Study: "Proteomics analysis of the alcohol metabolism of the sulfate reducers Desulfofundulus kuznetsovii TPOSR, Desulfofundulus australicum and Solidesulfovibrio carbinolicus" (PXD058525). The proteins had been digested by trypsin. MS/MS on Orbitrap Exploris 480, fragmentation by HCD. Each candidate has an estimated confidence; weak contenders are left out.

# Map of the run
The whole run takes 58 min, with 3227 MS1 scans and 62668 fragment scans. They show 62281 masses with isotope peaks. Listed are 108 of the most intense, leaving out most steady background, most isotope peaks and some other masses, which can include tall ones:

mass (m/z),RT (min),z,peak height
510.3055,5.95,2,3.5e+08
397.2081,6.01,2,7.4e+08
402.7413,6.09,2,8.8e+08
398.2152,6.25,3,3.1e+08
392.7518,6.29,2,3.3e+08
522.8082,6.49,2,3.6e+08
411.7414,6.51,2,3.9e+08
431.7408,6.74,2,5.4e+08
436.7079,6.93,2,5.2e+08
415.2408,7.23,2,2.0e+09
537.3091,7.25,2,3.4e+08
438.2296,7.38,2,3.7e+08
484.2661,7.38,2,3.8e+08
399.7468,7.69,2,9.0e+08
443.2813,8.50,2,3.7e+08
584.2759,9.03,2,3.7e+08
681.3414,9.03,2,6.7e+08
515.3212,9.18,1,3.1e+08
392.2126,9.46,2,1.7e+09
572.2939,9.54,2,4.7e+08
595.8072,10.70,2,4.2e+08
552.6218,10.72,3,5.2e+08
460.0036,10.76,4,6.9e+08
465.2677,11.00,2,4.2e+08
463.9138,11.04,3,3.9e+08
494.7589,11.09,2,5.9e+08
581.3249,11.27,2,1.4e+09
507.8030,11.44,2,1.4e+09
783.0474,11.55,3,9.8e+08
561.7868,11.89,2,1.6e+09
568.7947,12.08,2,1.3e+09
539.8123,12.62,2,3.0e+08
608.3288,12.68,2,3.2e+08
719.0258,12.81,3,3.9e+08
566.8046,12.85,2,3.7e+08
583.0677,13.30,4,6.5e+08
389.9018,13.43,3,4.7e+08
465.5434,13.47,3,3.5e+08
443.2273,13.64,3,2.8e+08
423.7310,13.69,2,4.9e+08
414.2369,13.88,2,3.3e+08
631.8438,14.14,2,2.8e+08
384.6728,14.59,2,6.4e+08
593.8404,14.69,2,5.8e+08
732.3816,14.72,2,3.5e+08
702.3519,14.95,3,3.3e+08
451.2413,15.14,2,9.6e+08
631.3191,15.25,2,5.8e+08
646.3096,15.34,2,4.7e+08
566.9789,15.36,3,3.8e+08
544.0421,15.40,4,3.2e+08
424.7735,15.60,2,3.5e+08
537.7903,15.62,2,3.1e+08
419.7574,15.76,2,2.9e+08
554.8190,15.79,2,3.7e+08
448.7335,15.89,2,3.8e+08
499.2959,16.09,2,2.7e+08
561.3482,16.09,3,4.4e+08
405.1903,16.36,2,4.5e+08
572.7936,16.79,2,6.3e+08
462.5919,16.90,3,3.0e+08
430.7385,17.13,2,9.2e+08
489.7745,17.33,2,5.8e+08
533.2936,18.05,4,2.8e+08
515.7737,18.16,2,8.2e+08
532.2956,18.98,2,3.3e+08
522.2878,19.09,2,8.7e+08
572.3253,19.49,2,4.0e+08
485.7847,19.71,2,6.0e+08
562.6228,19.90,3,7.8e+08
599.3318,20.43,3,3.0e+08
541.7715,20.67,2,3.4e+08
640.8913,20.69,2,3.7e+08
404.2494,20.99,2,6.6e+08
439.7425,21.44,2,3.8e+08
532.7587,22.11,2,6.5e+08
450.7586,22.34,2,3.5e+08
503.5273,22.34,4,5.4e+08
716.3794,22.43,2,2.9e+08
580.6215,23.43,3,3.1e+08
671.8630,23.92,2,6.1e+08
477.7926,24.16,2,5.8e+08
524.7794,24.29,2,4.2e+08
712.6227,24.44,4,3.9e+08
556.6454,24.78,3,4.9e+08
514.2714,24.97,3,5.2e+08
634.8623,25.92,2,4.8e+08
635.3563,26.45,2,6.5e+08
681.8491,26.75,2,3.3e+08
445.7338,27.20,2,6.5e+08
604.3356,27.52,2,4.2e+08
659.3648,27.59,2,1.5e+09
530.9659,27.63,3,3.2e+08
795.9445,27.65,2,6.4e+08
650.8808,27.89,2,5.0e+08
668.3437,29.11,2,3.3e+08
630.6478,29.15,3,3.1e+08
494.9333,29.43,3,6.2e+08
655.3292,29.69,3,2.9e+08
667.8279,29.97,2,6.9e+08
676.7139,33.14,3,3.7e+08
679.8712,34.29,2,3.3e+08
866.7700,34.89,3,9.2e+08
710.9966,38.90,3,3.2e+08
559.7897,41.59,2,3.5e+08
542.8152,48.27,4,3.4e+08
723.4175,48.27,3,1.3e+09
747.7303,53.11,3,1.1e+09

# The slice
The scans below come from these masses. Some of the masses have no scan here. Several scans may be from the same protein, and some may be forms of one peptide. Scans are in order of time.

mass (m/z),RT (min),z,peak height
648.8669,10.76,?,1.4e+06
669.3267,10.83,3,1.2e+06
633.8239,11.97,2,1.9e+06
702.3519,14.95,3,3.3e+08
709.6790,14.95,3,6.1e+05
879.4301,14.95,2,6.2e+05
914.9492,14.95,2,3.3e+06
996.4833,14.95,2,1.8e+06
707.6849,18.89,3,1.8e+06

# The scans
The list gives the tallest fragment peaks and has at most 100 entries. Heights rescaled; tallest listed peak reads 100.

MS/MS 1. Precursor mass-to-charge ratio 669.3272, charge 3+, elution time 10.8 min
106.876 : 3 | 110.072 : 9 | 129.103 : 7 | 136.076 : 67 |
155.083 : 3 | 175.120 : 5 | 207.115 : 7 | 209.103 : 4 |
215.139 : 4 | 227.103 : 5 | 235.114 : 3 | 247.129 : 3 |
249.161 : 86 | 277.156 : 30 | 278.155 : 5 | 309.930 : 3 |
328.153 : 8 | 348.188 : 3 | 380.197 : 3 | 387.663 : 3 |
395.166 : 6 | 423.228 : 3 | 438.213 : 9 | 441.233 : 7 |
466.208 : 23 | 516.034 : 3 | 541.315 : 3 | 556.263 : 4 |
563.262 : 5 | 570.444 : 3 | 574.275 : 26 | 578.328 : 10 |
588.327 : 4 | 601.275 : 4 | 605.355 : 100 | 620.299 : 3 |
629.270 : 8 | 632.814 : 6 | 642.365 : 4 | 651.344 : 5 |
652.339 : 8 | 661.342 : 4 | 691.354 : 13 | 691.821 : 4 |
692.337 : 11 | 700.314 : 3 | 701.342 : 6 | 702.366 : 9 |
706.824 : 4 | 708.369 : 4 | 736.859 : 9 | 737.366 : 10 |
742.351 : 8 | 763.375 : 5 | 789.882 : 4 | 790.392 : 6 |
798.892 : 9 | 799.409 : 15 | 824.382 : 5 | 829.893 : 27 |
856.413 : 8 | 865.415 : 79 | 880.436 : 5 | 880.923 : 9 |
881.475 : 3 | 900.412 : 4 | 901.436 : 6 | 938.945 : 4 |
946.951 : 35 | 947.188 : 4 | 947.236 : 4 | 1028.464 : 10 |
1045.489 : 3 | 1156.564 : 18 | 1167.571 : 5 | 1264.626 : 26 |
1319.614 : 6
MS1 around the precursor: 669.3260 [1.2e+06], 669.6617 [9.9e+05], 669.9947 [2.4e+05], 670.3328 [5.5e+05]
Assignment: IYAGEAHPHEAQKPETLD - 0.99
Protein: Large ribosomal subunit protein uL13 (rplM, A0A4P6HM15, Solidesulfovibrio carbinolicus)
Assigned peaks:
249.16 a2
865.42 y16^2
136.08 imm Y
946.95 y17^2
277.16 b2
829.89 b15^2
574.28 y5
1264.63 y11
466.21 internal-HEAQ
691.35 internal-PHEAQK
692.34 y12-18^2
737.37 y13^2 13C
702.37 y6
110.07 imm H
736.86 y13^2
742.35 b7
328.15 internal-PET
856.41 y16-18^2
441.23 internal-PETL
632.81 y11^2
395.17 internal-GEAH
701.34 y12^2
880.44 b16^2
227.10 internal-PE
1167.57 y10
563.26 internal-PHEAQ
556.26 y5-18
215.14 internal-TL
209.10 internal-AH
348.19 b3
247.13 y2

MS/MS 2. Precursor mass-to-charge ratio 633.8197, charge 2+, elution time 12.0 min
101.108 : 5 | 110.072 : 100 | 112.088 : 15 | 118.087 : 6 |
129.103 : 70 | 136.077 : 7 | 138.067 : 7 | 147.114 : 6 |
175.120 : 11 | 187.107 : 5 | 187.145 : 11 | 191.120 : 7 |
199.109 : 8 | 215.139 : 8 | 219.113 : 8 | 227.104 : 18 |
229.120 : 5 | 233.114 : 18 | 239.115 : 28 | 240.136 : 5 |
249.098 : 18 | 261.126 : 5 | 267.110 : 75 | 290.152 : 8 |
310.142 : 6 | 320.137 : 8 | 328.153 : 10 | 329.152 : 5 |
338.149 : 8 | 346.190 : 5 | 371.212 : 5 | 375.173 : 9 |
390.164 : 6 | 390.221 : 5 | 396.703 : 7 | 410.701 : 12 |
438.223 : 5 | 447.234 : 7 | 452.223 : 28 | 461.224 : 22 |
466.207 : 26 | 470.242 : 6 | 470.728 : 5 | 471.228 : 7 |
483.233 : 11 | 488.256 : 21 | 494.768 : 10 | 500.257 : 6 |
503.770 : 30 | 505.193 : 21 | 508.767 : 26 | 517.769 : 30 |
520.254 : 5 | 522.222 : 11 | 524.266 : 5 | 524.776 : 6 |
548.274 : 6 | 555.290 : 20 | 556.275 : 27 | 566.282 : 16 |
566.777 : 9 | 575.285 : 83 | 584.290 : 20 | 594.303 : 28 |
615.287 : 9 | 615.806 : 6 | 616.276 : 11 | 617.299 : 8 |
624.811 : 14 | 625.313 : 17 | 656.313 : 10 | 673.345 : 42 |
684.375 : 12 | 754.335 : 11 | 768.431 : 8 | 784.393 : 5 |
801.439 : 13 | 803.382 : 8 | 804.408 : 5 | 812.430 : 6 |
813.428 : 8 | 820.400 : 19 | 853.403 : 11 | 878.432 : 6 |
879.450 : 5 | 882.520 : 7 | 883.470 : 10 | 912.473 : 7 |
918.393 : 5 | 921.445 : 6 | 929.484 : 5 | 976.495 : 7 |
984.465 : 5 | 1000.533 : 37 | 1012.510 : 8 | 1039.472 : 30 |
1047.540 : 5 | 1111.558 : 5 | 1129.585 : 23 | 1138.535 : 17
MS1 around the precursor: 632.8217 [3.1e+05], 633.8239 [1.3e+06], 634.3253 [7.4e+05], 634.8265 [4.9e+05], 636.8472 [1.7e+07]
Assignment: HEAQKPETLDV - 0.90
Protein: Large ribosomal subunit protein uL13 (rplM, A0A4P6HM15, Solidesulfovibrio carbinolicus)
Assigned peaks:
110.07 imm H
575.29 b10^2
267.11 b2
673.35 y6
1000.53 y9
517.77 b9^2
594.30 b5
452.22 b8-18^2
239.12 a2
508.77 b9-18^2
466.21 b4
1129.59 y10
461.22 b8^2
820.40 b7
227.10 internal-PE
249.10 b2-18
233.11 y2
625.31 p-17^2
566.28 b10-18^2
624.81 p-18^2
801.44 y7
410.70 b7^2
187.15 internal-TL-28
328.15 internal-PET
566.78 b10-17^2
338.15 b3
199.11 internal-PE-28
215.14 internal-TL
803.38 b7-17
320.14 b3-18
912.47 y8-17
310.14 internal-PET-18
118.09 y1
921.45 b8
229.12 internal-LD
1111.56 y10-18
101.11 imm K

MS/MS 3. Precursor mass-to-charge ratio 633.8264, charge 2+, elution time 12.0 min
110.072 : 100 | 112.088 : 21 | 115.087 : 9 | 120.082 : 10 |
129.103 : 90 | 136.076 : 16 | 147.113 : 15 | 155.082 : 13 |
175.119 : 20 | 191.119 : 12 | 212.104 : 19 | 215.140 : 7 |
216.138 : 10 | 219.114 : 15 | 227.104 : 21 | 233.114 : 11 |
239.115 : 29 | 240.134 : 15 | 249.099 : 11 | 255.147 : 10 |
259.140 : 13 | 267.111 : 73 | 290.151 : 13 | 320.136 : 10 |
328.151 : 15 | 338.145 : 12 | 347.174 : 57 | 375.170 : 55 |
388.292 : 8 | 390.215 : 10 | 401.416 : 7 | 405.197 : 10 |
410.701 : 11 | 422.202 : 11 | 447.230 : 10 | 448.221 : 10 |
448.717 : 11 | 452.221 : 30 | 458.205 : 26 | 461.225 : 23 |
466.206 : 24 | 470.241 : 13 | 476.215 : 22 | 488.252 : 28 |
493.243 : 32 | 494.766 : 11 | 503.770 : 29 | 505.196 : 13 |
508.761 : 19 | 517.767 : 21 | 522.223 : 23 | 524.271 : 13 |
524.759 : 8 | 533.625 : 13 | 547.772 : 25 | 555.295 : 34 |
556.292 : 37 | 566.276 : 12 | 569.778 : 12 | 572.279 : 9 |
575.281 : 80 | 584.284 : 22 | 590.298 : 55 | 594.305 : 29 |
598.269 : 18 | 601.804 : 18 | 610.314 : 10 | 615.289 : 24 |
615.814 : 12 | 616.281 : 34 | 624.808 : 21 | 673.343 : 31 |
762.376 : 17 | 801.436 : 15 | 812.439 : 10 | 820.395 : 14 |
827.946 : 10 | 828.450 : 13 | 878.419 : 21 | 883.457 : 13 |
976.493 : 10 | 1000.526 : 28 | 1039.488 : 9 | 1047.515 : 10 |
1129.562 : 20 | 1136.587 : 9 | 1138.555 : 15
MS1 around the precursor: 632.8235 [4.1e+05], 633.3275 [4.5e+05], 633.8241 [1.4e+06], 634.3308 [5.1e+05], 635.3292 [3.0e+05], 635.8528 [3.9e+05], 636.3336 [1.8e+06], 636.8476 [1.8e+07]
Same precursor as scan 2 and at about the same time. Shared peaks include scan 2's b8^2, b9^2, b10^2, y2, y6, y7, y9 and y10.
Assignment: HEAQKPETLDV - 0.99
Protein: Large ribosomal subunit protein uL13 (rplM, A0A4P6HM15, Solidesulfovibrio carbinolicus)
Assigned peaks:
110.07 imm H
575.28 b10^2
267.11 b2
556.29 y10-18^2
673.34 y6
452.22 b8-18^2
239.12 a2
594.31 b5
1000.53 y9
466.21 b4
461.23 b8^2
624.81 p-18^2
517.77 b9^2
1129.56 y10
508.76 b9-18^2
801.44 y7
328.15 internal-PET
820.40 b7
566.28 b10-18^2
338.15 b3
233.11 y2
249.10 b2-18
410.70 b7^2
320.14 b3-18

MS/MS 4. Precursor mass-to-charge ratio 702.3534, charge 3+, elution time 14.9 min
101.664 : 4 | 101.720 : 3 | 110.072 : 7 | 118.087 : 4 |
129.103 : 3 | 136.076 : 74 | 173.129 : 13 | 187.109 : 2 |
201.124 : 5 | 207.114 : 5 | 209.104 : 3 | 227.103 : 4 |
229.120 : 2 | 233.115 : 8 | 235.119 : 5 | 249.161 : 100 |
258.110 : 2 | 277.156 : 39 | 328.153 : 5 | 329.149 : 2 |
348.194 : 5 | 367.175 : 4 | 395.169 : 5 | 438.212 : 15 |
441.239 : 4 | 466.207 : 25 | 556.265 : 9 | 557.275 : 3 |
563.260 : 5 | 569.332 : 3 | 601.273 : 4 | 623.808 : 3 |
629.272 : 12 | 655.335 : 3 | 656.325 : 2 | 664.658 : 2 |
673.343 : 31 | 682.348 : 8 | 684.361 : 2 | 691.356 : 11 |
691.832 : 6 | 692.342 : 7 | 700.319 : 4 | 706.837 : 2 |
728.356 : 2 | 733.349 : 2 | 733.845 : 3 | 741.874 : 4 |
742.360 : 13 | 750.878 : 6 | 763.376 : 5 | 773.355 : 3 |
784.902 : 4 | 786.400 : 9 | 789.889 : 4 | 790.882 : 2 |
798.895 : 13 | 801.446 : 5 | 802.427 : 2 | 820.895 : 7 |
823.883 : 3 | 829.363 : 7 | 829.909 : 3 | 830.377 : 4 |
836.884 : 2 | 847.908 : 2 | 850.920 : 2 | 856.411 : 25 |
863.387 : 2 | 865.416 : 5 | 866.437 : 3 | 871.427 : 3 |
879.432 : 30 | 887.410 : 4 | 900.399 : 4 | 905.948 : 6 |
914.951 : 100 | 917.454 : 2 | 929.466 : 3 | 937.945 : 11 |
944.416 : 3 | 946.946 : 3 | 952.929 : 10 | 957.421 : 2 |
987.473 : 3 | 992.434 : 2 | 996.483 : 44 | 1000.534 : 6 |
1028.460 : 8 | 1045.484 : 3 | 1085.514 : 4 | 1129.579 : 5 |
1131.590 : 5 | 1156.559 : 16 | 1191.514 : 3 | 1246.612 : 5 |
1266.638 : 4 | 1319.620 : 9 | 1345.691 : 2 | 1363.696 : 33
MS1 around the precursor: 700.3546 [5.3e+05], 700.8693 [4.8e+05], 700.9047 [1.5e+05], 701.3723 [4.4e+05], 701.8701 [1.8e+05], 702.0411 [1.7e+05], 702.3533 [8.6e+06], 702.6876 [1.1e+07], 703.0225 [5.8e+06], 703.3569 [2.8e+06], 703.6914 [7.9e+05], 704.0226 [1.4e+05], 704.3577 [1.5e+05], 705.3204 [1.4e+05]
Against scan 1, the neutral mass is about 99.08 Da heavier. The peaks in common include that scan's b2, b3, b7 and b15^2. Moved by the same mass, divided by the ion's charge: that scan's y5 to 673.34 (y6 here), y6 to 801.45 (y7 here), y10 to 1266.64 (y11 here), y11 to 1363.70 (y12 here), y11^2 to 682.35 (y12^2 here).
Assignment: IYAGEAHPHEAQKPETLDV - 0.99
Protein: Large ribosomal subunit protein uL13 (rplM, A0A4P6HM15, Solidesulfovibrio carbinolicus)
Assigned peaks:
249.16 a2
914.95 y17^2
136.08 imm Y
996.48 y18^2
277.16 b2
1363.70 y12
673.34 y6
879.43 y16^2
466.21 internal-HEAQ
742.36 b7
691.36 internal-PHEAQK
786.40 y14^2
556.27 internal-PETLD
233.12 y2
682.35 y12^2
820.90 b15-18^2
110.07 imm H
905.95 y17-18^2
1000.53 y9
750.88 y13^2
801.45 y7
201.12 internal-LD-28
395.17 internal-GEAH
328.15 internal-PET
235.12 internal-HP
348.19 b3
563.26 internal-PHEAQ
1129.58 y10
741.87 y13-18^2
118.09 y1
441.24 internal-PETL
1266.64 y11
227.10 internal-PE
987.47 y18-18^2
655.34 y6-18
209.10 internal-AH
871.43 b16-18^2
829.91 b15^2
258.11 internal-AGE
329.15 internal-EAQ
850.92 y15^2
664.66 y18^3
1345.69 y12-18
229.12 internal-LD

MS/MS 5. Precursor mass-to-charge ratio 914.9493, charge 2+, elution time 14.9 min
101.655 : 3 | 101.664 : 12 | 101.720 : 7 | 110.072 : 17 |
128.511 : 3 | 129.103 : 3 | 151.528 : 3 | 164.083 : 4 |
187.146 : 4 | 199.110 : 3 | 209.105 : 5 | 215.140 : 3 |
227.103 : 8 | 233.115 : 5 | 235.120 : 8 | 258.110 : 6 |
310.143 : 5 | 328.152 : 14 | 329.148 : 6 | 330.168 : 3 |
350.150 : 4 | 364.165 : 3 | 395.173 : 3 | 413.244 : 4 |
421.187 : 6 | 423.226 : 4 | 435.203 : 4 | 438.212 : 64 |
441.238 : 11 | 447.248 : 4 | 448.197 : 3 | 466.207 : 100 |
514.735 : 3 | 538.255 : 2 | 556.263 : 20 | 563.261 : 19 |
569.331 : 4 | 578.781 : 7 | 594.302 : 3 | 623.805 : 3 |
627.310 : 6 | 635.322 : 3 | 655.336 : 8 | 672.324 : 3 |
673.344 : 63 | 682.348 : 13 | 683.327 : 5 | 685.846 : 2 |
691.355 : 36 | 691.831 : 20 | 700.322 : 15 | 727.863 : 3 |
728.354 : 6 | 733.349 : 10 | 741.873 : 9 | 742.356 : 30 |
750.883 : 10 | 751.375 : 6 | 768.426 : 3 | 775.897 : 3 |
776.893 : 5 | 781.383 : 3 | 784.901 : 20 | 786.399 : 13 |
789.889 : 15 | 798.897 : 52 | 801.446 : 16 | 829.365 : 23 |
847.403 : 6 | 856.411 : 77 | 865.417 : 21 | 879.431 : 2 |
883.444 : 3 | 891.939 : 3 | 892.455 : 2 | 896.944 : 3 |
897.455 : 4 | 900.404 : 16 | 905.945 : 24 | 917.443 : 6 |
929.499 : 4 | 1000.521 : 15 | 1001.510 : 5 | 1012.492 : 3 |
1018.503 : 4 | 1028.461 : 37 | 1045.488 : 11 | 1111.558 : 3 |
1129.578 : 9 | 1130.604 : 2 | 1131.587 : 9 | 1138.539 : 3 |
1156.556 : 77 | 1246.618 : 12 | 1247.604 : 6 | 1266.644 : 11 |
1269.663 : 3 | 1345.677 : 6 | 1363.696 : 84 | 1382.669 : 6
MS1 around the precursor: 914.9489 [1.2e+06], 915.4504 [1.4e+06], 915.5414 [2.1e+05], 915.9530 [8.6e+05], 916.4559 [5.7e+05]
Compared with scan 4, the neutral mass is about 276.15 Da lighter. The two peak together, so the shorter may have broken off the longer in the ion source. The peaks in common include that scan's y7, y10, y11, y12, y12^2, y13^2, y14^2 and y16^2. Moved by the same mass, divided by the ion's charge: scan 4's b7 to 466.21 (b5 here), b15^2 to 691.83 (b13^2 here).
Assignment: AGEAHPHEAQKPETLDV - 0.99
Protein: Large ribosomal subunit protein uL13 (rplM, A0A4P6HM15, Solidesulfovibrio carbinolicus)
Assigned peaks:
466.21 b5
1363.70 y12
856.41 b16^2
1156.56 b11
438.21 a5
673.34 y6
798.90 b15^2
1028.46 b10
691.36 internal-PHEAQK
742.36 b14^2
905.95 p-18^2
829.37 b8
556.26 internal-PETLD
691.83 b13^2
563.26 b6
110.07 imm H
900.40 b9
801.45 y7
789.89 b15-18^2
700.32 b7
328.15 internal-PET
786.40 y14^2
682.35 y12^2
1266.64 y11
441.24 internal-PETL
733.35 b14-18^2
750.88 y13^2
1129.58 y10
741.87 y13-18^2
235.12 internal-HP
655.34 y6-18
227.10 internal-PE
578.78 b11^2
329.15 b4
258.11 b3
1345.68 y12-18
847.40 b16-18^2
627.31 b12^2
209.11 internal-AH
310.14 internal-PET-18
233.12 y2
929.50 y8
187.15 internal-TL-28
435.20 internal-EAHP
447.25 y4
448.20 b5-18
215.14 internal-TL
672.32 a7
514.74 b10^2
364.17 internal-PHE
199.11 internal-PE-28
330.17 internal-TLD
395.17 internal-GEAH
1138.54 b11-18
879.43 y16^2

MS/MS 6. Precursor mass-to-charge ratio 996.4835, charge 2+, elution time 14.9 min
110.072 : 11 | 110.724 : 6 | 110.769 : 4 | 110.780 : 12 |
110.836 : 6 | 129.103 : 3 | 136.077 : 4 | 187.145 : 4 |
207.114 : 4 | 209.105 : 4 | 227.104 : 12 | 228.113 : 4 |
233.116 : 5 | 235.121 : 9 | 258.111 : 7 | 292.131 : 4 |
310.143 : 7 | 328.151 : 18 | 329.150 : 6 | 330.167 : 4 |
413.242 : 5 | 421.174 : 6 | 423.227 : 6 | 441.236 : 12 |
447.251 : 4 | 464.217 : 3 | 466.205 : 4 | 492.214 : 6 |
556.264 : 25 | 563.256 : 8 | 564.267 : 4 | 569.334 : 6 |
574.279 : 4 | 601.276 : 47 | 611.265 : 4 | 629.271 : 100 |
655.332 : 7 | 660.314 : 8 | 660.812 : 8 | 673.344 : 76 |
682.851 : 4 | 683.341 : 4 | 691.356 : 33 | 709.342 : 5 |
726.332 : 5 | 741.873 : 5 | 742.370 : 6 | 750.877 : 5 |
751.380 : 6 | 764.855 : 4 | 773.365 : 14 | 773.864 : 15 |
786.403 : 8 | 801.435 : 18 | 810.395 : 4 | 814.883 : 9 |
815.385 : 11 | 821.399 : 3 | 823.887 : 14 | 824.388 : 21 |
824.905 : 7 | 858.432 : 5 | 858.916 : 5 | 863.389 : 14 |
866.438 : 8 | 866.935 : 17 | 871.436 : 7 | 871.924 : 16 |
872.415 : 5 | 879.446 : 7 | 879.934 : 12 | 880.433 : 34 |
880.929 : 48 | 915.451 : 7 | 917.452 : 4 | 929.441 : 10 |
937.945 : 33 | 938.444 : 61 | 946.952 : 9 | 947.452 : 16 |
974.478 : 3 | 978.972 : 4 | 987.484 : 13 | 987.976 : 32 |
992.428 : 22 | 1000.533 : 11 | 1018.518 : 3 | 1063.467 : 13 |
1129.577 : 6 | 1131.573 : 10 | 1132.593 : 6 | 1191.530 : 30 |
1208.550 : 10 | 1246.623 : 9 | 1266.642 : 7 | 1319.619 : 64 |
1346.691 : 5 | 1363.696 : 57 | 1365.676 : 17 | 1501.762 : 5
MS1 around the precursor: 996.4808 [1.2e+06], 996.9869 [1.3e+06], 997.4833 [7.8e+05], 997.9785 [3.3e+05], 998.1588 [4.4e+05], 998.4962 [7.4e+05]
Compared with scan 4, this peptide measures about 113.09 Da lighter. The two peak together, so the shorter may have broken off the longer in the ion source. Recurring here: that scan's y7, y9, y10, y11, y12, y13^2, y14^2 and y16^2. Shifted by that mass, divided by the ion's charge: that scan's b7 to 629.27 (b6 here), b15^2 to 773.37 (b14^2 here).
Assignment: YAGEAHPHEAQKPETLDV - 0.99
Protein: Large ribosomal subunit protein uL13 (rplM, A0A4P6HM15, Solidesulfovibrio carbinolicus)
Assigned peaks:
629.27 b6
673.34 y6
1319.62 b12
938.44 b17^2 13C
1363.70 y12
880.93 b16^2 13C
601.28 a6
880.43 b16^2
937.95 b17^2
691.36 internal-PHEAQK
987.98 p-17^2
1191.53 b11
556.26 internal-PETLD
992.43 b9
824.39 b15^2 13C
801.44 y7
328.15 internal-PET
871.92 b16-17^2
773.86 b14^2 13C
773.37 b14^2
823.89 b15^2
863.39 b8
1063.47 b10
987.48 p-18^2
441.24 internal-PETL
227.10 internal-PE
110.07 imm H
815.39 b15-17^2
1000.53 y9
929.44 b17-17^2
814.88 b15-18^2
235.12 internal-HP
660.81 b12^2 13C
786.40 y14^2
660.31 b12^2
879.45 y16^2
871.44 b16-18^2
1266.64 y11
258.11 internal-AGE
310.14 internal-PET-18
655.33 y6-18
742.37 y13-17^2
329.15 internal-EAQ
421.17 b4
492.21 b5
751.38 y13^2 13C
1129.58 y10
750.88 y13^2
726.33 b7
233.12 y2
741.87 y13-18^2
447.25 y4
611.27 b6-18
292.13 b3
209.11 internal-AH
207.11 a2
330.17 internal-TLD
466.21 internal-HEAQ
136.08 imm Y
764.86 b14-17^2
464.22 a5

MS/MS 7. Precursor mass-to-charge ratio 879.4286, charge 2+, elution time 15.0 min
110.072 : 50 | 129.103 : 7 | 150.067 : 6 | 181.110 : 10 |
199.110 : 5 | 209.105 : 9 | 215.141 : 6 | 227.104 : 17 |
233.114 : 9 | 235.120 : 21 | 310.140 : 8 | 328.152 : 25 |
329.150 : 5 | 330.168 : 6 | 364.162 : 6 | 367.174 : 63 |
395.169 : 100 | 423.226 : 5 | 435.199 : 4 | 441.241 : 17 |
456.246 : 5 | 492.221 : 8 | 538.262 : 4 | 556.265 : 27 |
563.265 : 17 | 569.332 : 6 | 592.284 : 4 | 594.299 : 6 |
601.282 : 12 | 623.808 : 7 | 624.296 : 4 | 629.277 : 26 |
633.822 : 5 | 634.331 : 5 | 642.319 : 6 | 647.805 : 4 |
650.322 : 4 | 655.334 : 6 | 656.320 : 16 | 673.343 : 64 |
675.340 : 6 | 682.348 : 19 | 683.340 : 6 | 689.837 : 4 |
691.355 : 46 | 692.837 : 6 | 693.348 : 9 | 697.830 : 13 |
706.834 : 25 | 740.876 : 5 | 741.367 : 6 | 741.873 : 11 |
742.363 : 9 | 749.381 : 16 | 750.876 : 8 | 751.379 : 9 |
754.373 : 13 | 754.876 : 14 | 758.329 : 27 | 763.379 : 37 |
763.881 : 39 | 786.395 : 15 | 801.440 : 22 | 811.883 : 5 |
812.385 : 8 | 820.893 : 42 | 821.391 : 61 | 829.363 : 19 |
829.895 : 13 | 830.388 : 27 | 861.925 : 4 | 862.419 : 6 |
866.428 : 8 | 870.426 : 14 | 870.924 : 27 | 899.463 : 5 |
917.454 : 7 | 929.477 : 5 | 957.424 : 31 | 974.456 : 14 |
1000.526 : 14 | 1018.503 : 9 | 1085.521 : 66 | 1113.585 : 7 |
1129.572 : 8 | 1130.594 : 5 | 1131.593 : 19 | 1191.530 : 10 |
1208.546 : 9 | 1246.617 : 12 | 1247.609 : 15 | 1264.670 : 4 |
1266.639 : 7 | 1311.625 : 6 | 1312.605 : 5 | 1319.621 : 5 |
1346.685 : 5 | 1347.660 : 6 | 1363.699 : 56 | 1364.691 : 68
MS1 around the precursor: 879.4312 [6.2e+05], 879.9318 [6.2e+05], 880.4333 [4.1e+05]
Against scan 5, the neutral mass is about 71.04 Da lighter. The two peak together, so the shorter may have broken off the longer in the ion source. Recurring here: scan 5's y6, y7, y10, y11, y12, y12^2, y13^2 and y14^2. Moved by the same mass: scan 5's b5 to 395.17 (b4 here), b6 to 492.22 (b5 here), b7 to 629.28 (b6 here), b8 to 758.33 (b7 here), b9 to 829.36 (b8 here).
Assignment: GEAHPHEAQKPETLDV - 0.99
Protein: Large ribosomal subunit protein uL13 (rplM, A0A4P6HM15, Solidesulfovibrio carbinolicus)
Assigned peaks:
395.17 b4
1364.69 y12 13C
1085.52 b10
673.34 y6
367.17 a4
821.39 b15^2 13C
1363.70 y12
110.07 imm H
691.36 internal-PHEAQK
820.89 b15^2
763.88 b14^2 13C
763.38 b14^2
957.42 b9
758.33 b7
556.27 internal-PETLD
870.92 p-17^2
629.28 b6
328.15 internal-PET
706.83 b13^2
801.44 y7
235.12 internal-HP
682.35 y12^2
829.36 b8
227.10 internal-PE
656.32 b12^2
786.40 y14^2
870.43 p-18^2
754.88 b14-18^2 13C
1000.53 y9
697.83 b13-18^2
754.37 b14-18^2
741.87 y13-18^2
181.11 internal-AH-28
742.36 y13-17^2
233.11 y2
209.11 internal-AH
751.38 y13^2 13C
750.88 y13^2
492.22 b5
1129.57 y10
310.14 internal-PET-18
812.39 b15-17^2
1266.64 y11
364.16 internal-PHE
1311.63 b12
655.33 y6-18
215.14 internal-TL
330.17 internal-TLD
456.25 y8-18^2
811.88 b15-18^2
633.82 y11^2
199.11 internal-PE-28
1346.69 y12-17
647.81 b12-17^2
435.20 internal-EAHP

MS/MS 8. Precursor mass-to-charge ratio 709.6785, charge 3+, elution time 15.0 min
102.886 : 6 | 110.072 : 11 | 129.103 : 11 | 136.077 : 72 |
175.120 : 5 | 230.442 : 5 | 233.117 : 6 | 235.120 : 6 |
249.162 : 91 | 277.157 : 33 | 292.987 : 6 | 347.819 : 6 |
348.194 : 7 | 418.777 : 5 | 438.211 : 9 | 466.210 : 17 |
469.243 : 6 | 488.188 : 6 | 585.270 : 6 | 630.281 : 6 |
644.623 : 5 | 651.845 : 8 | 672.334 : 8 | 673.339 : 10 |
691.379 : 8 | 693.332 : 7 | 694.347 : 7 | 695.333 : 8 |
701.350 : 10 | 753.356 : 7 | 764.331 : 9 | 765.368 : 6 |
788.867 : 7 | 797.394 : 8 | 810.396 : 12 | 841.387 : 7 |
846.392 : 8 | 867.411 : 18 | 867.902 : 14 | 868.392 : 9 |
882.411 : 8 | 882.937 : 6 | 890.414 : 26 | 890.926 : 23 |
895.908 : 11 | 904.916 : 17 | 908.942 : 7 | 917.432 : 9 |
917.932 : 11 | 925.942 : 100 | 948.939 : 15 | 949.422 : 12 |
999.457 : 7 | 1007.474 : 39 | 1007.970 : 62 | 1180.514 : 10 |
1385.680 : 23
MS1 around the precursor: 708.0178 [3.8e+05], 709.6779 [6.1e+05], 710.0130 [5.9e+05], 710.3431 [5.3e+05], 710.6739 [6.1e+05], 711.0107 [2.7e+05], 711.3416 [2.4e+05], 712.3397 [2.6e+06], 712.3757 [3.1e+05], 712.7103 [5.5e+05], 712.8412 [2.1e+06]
Assignment: IYAGEAHPHEAQKPETLDV + a sodium ion in place of a proton (+21.982 Da) (site open) - 0.40
Protein: Large ribosomal subunit protein uL13 (rplM, A0A4P6HM15, Solidesulfovibrio carbinolicus), if the peptide is right
Assigned peaks:
925.94 y17^2
249.16 a2
136.08 imm Y
1007.97 y18^2 13C
1007.47 y18^2
277.16 b2
890.41 y16^2
1385.68 y12
466.21 internal-HEAQ
917.93 y17-17^2 13C
110.07 imm H
917.43 y17-17^2
882.41 b16-18^2
695.33 y6
797.39 y14^2
788.87 y14-17^2
348.19 b3
693.33 y12^2
753.36 y13-17^2
233.12 y2
235.12 internal-HP
765.37 b14^2

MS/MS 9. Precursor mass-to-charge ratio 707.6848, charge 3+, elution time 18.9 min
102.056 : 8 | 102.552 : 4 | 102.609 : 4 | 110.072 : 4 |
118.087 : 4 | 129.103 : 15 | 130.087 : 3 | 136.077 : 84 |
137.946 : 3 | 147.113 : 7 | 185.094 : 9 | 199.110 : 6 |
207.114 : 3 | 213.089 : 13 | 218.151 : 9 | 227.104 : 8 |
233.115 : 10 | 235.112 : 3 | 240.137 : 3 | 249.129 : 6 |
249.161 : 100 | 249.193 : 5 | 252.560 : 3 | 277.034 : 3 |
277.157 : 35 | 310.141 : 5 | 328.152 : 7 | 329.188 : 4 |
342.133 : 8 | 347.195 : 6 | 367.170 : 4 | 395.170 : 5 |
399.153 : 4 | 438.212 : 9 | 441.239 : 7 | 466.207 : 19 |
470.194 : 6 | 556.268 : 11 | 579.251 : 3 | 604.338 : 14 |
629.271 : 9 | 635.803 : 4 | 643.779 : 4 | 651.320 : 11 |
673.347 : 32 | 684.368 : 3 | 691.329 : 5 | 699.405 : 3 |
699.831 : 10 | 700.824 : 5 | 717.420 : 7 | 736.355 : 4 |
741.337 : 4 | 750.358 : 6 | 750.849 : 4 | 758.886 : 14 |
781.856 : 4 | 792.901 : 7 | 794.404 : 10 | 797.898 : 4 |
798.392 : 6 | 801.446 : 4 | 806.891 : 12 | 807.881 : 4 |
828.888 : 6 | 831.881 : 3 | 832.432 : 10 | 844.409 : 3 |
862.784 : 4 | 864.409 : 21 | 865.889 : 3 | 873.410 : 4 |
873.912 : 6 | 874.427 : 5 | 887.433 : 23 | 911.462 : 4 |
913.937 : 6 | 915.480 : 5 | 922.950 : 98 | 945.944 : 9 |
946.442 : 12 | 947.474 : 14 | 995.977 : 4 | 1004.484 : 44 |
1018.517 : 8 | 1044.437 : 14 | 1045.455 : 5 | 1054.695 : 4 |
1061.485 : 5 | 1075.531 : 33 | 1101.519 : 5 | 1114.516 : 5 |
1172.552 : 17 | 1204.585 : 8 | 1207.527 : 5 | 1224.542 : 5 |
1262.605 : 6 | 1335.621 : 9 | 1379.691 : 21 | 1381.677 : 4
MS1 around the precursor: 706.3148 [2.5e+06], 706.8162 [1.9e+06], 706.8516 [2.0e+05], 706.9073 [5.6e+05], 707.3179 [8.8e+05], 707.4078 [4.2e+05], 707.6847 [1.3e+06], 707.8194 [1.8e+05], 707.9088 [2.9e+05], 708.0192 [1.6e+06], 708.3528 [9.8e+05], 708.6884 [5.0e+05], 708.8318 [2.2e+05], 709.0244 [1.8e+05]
Relative to scan 4, this peptide measures about 15.99 Da heavier. Recurring here: scan 4's b2, y1, y2, y6 and y7. Moved by the same mass, divided by the ion's charge: scan 4's y12 to 1379.69, y13^2 to 758.89, y14^2 to 794.40, y16^2 to 887.43, y17^2 to 922.95.
Assignment: IYAGEAHPH[Oxidation]EAQKPETLDV - 0.55; or IYAGEAHP[Oxidation]HEAQKPETLDV - 0.15
The doubt is over which residue is modified.
Protein: Large ribosomal subunit protein uL13 (rplM, A0A4P6HM15, Solidesulfovibrio carbinolicus), if the peptide is right
Assigned peaks, taking the likeliest candidate:
249.16 a2
922.95 y17^2
136.08 imm Y
1004.48 y18^2
277.16 b2
673.35 y6
887.43 y16^2
1379.69 y12
758.89 y13^2
556.27 internal-PETLD
794.40 y14^2
233.12 y2
227.10 internal-PE
102.06 imm E
441.24 internal-PETL
328.15 internal-PET
913.94 y17-18^2
199.11 internal-PE-28
395.17 internal-GEAH
310.14 internal-PET-18
118.09 y1
110.07 imm H
801.45 y7
995.98 y18-17^2
207.11 internal-YA-28
235.11 internal-YA

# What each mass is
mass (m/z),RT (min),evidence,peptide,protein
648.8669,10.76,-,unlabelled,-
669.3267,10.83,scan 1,IYAGEAHPHEAQKPETLD,rplM
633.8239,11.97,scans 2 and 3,HEAQKPETLDV,rplM
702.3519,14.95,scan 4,IYAGEAHPHEAQKPETLDV,rplM
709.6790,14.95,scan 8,"IYAGEAHPHEAQKPETLDV, carrying a sodium ion in place of a proton (+21.982 Da) at an undetermined site (only a guess)","rplM, if the peptide is right"
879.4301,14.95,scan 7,GEAHPHEAQKPETLDV,rplM
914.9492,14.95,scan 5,AGEAHPHEAQKPETLDV,rplM
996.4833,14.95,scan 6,YAGEAHPHEAQKPETLDV,rplM
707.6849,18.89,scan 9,IYAGEAHPH[Oxidation]EAQKPETLDV (uncertain),"rplM, if the peptide is right"

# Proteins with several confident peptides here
- Scans 1, 2, 3, 4, 5, 6 and 7: 6 peptides of Large ribosomal subunit protein uL13 (rplM, A0A4P6HM15, Solidesulfovibrio carbinolicus). These scans cover residues 124-142 of its 142 residues. Scans 8 and 9 may belong here too.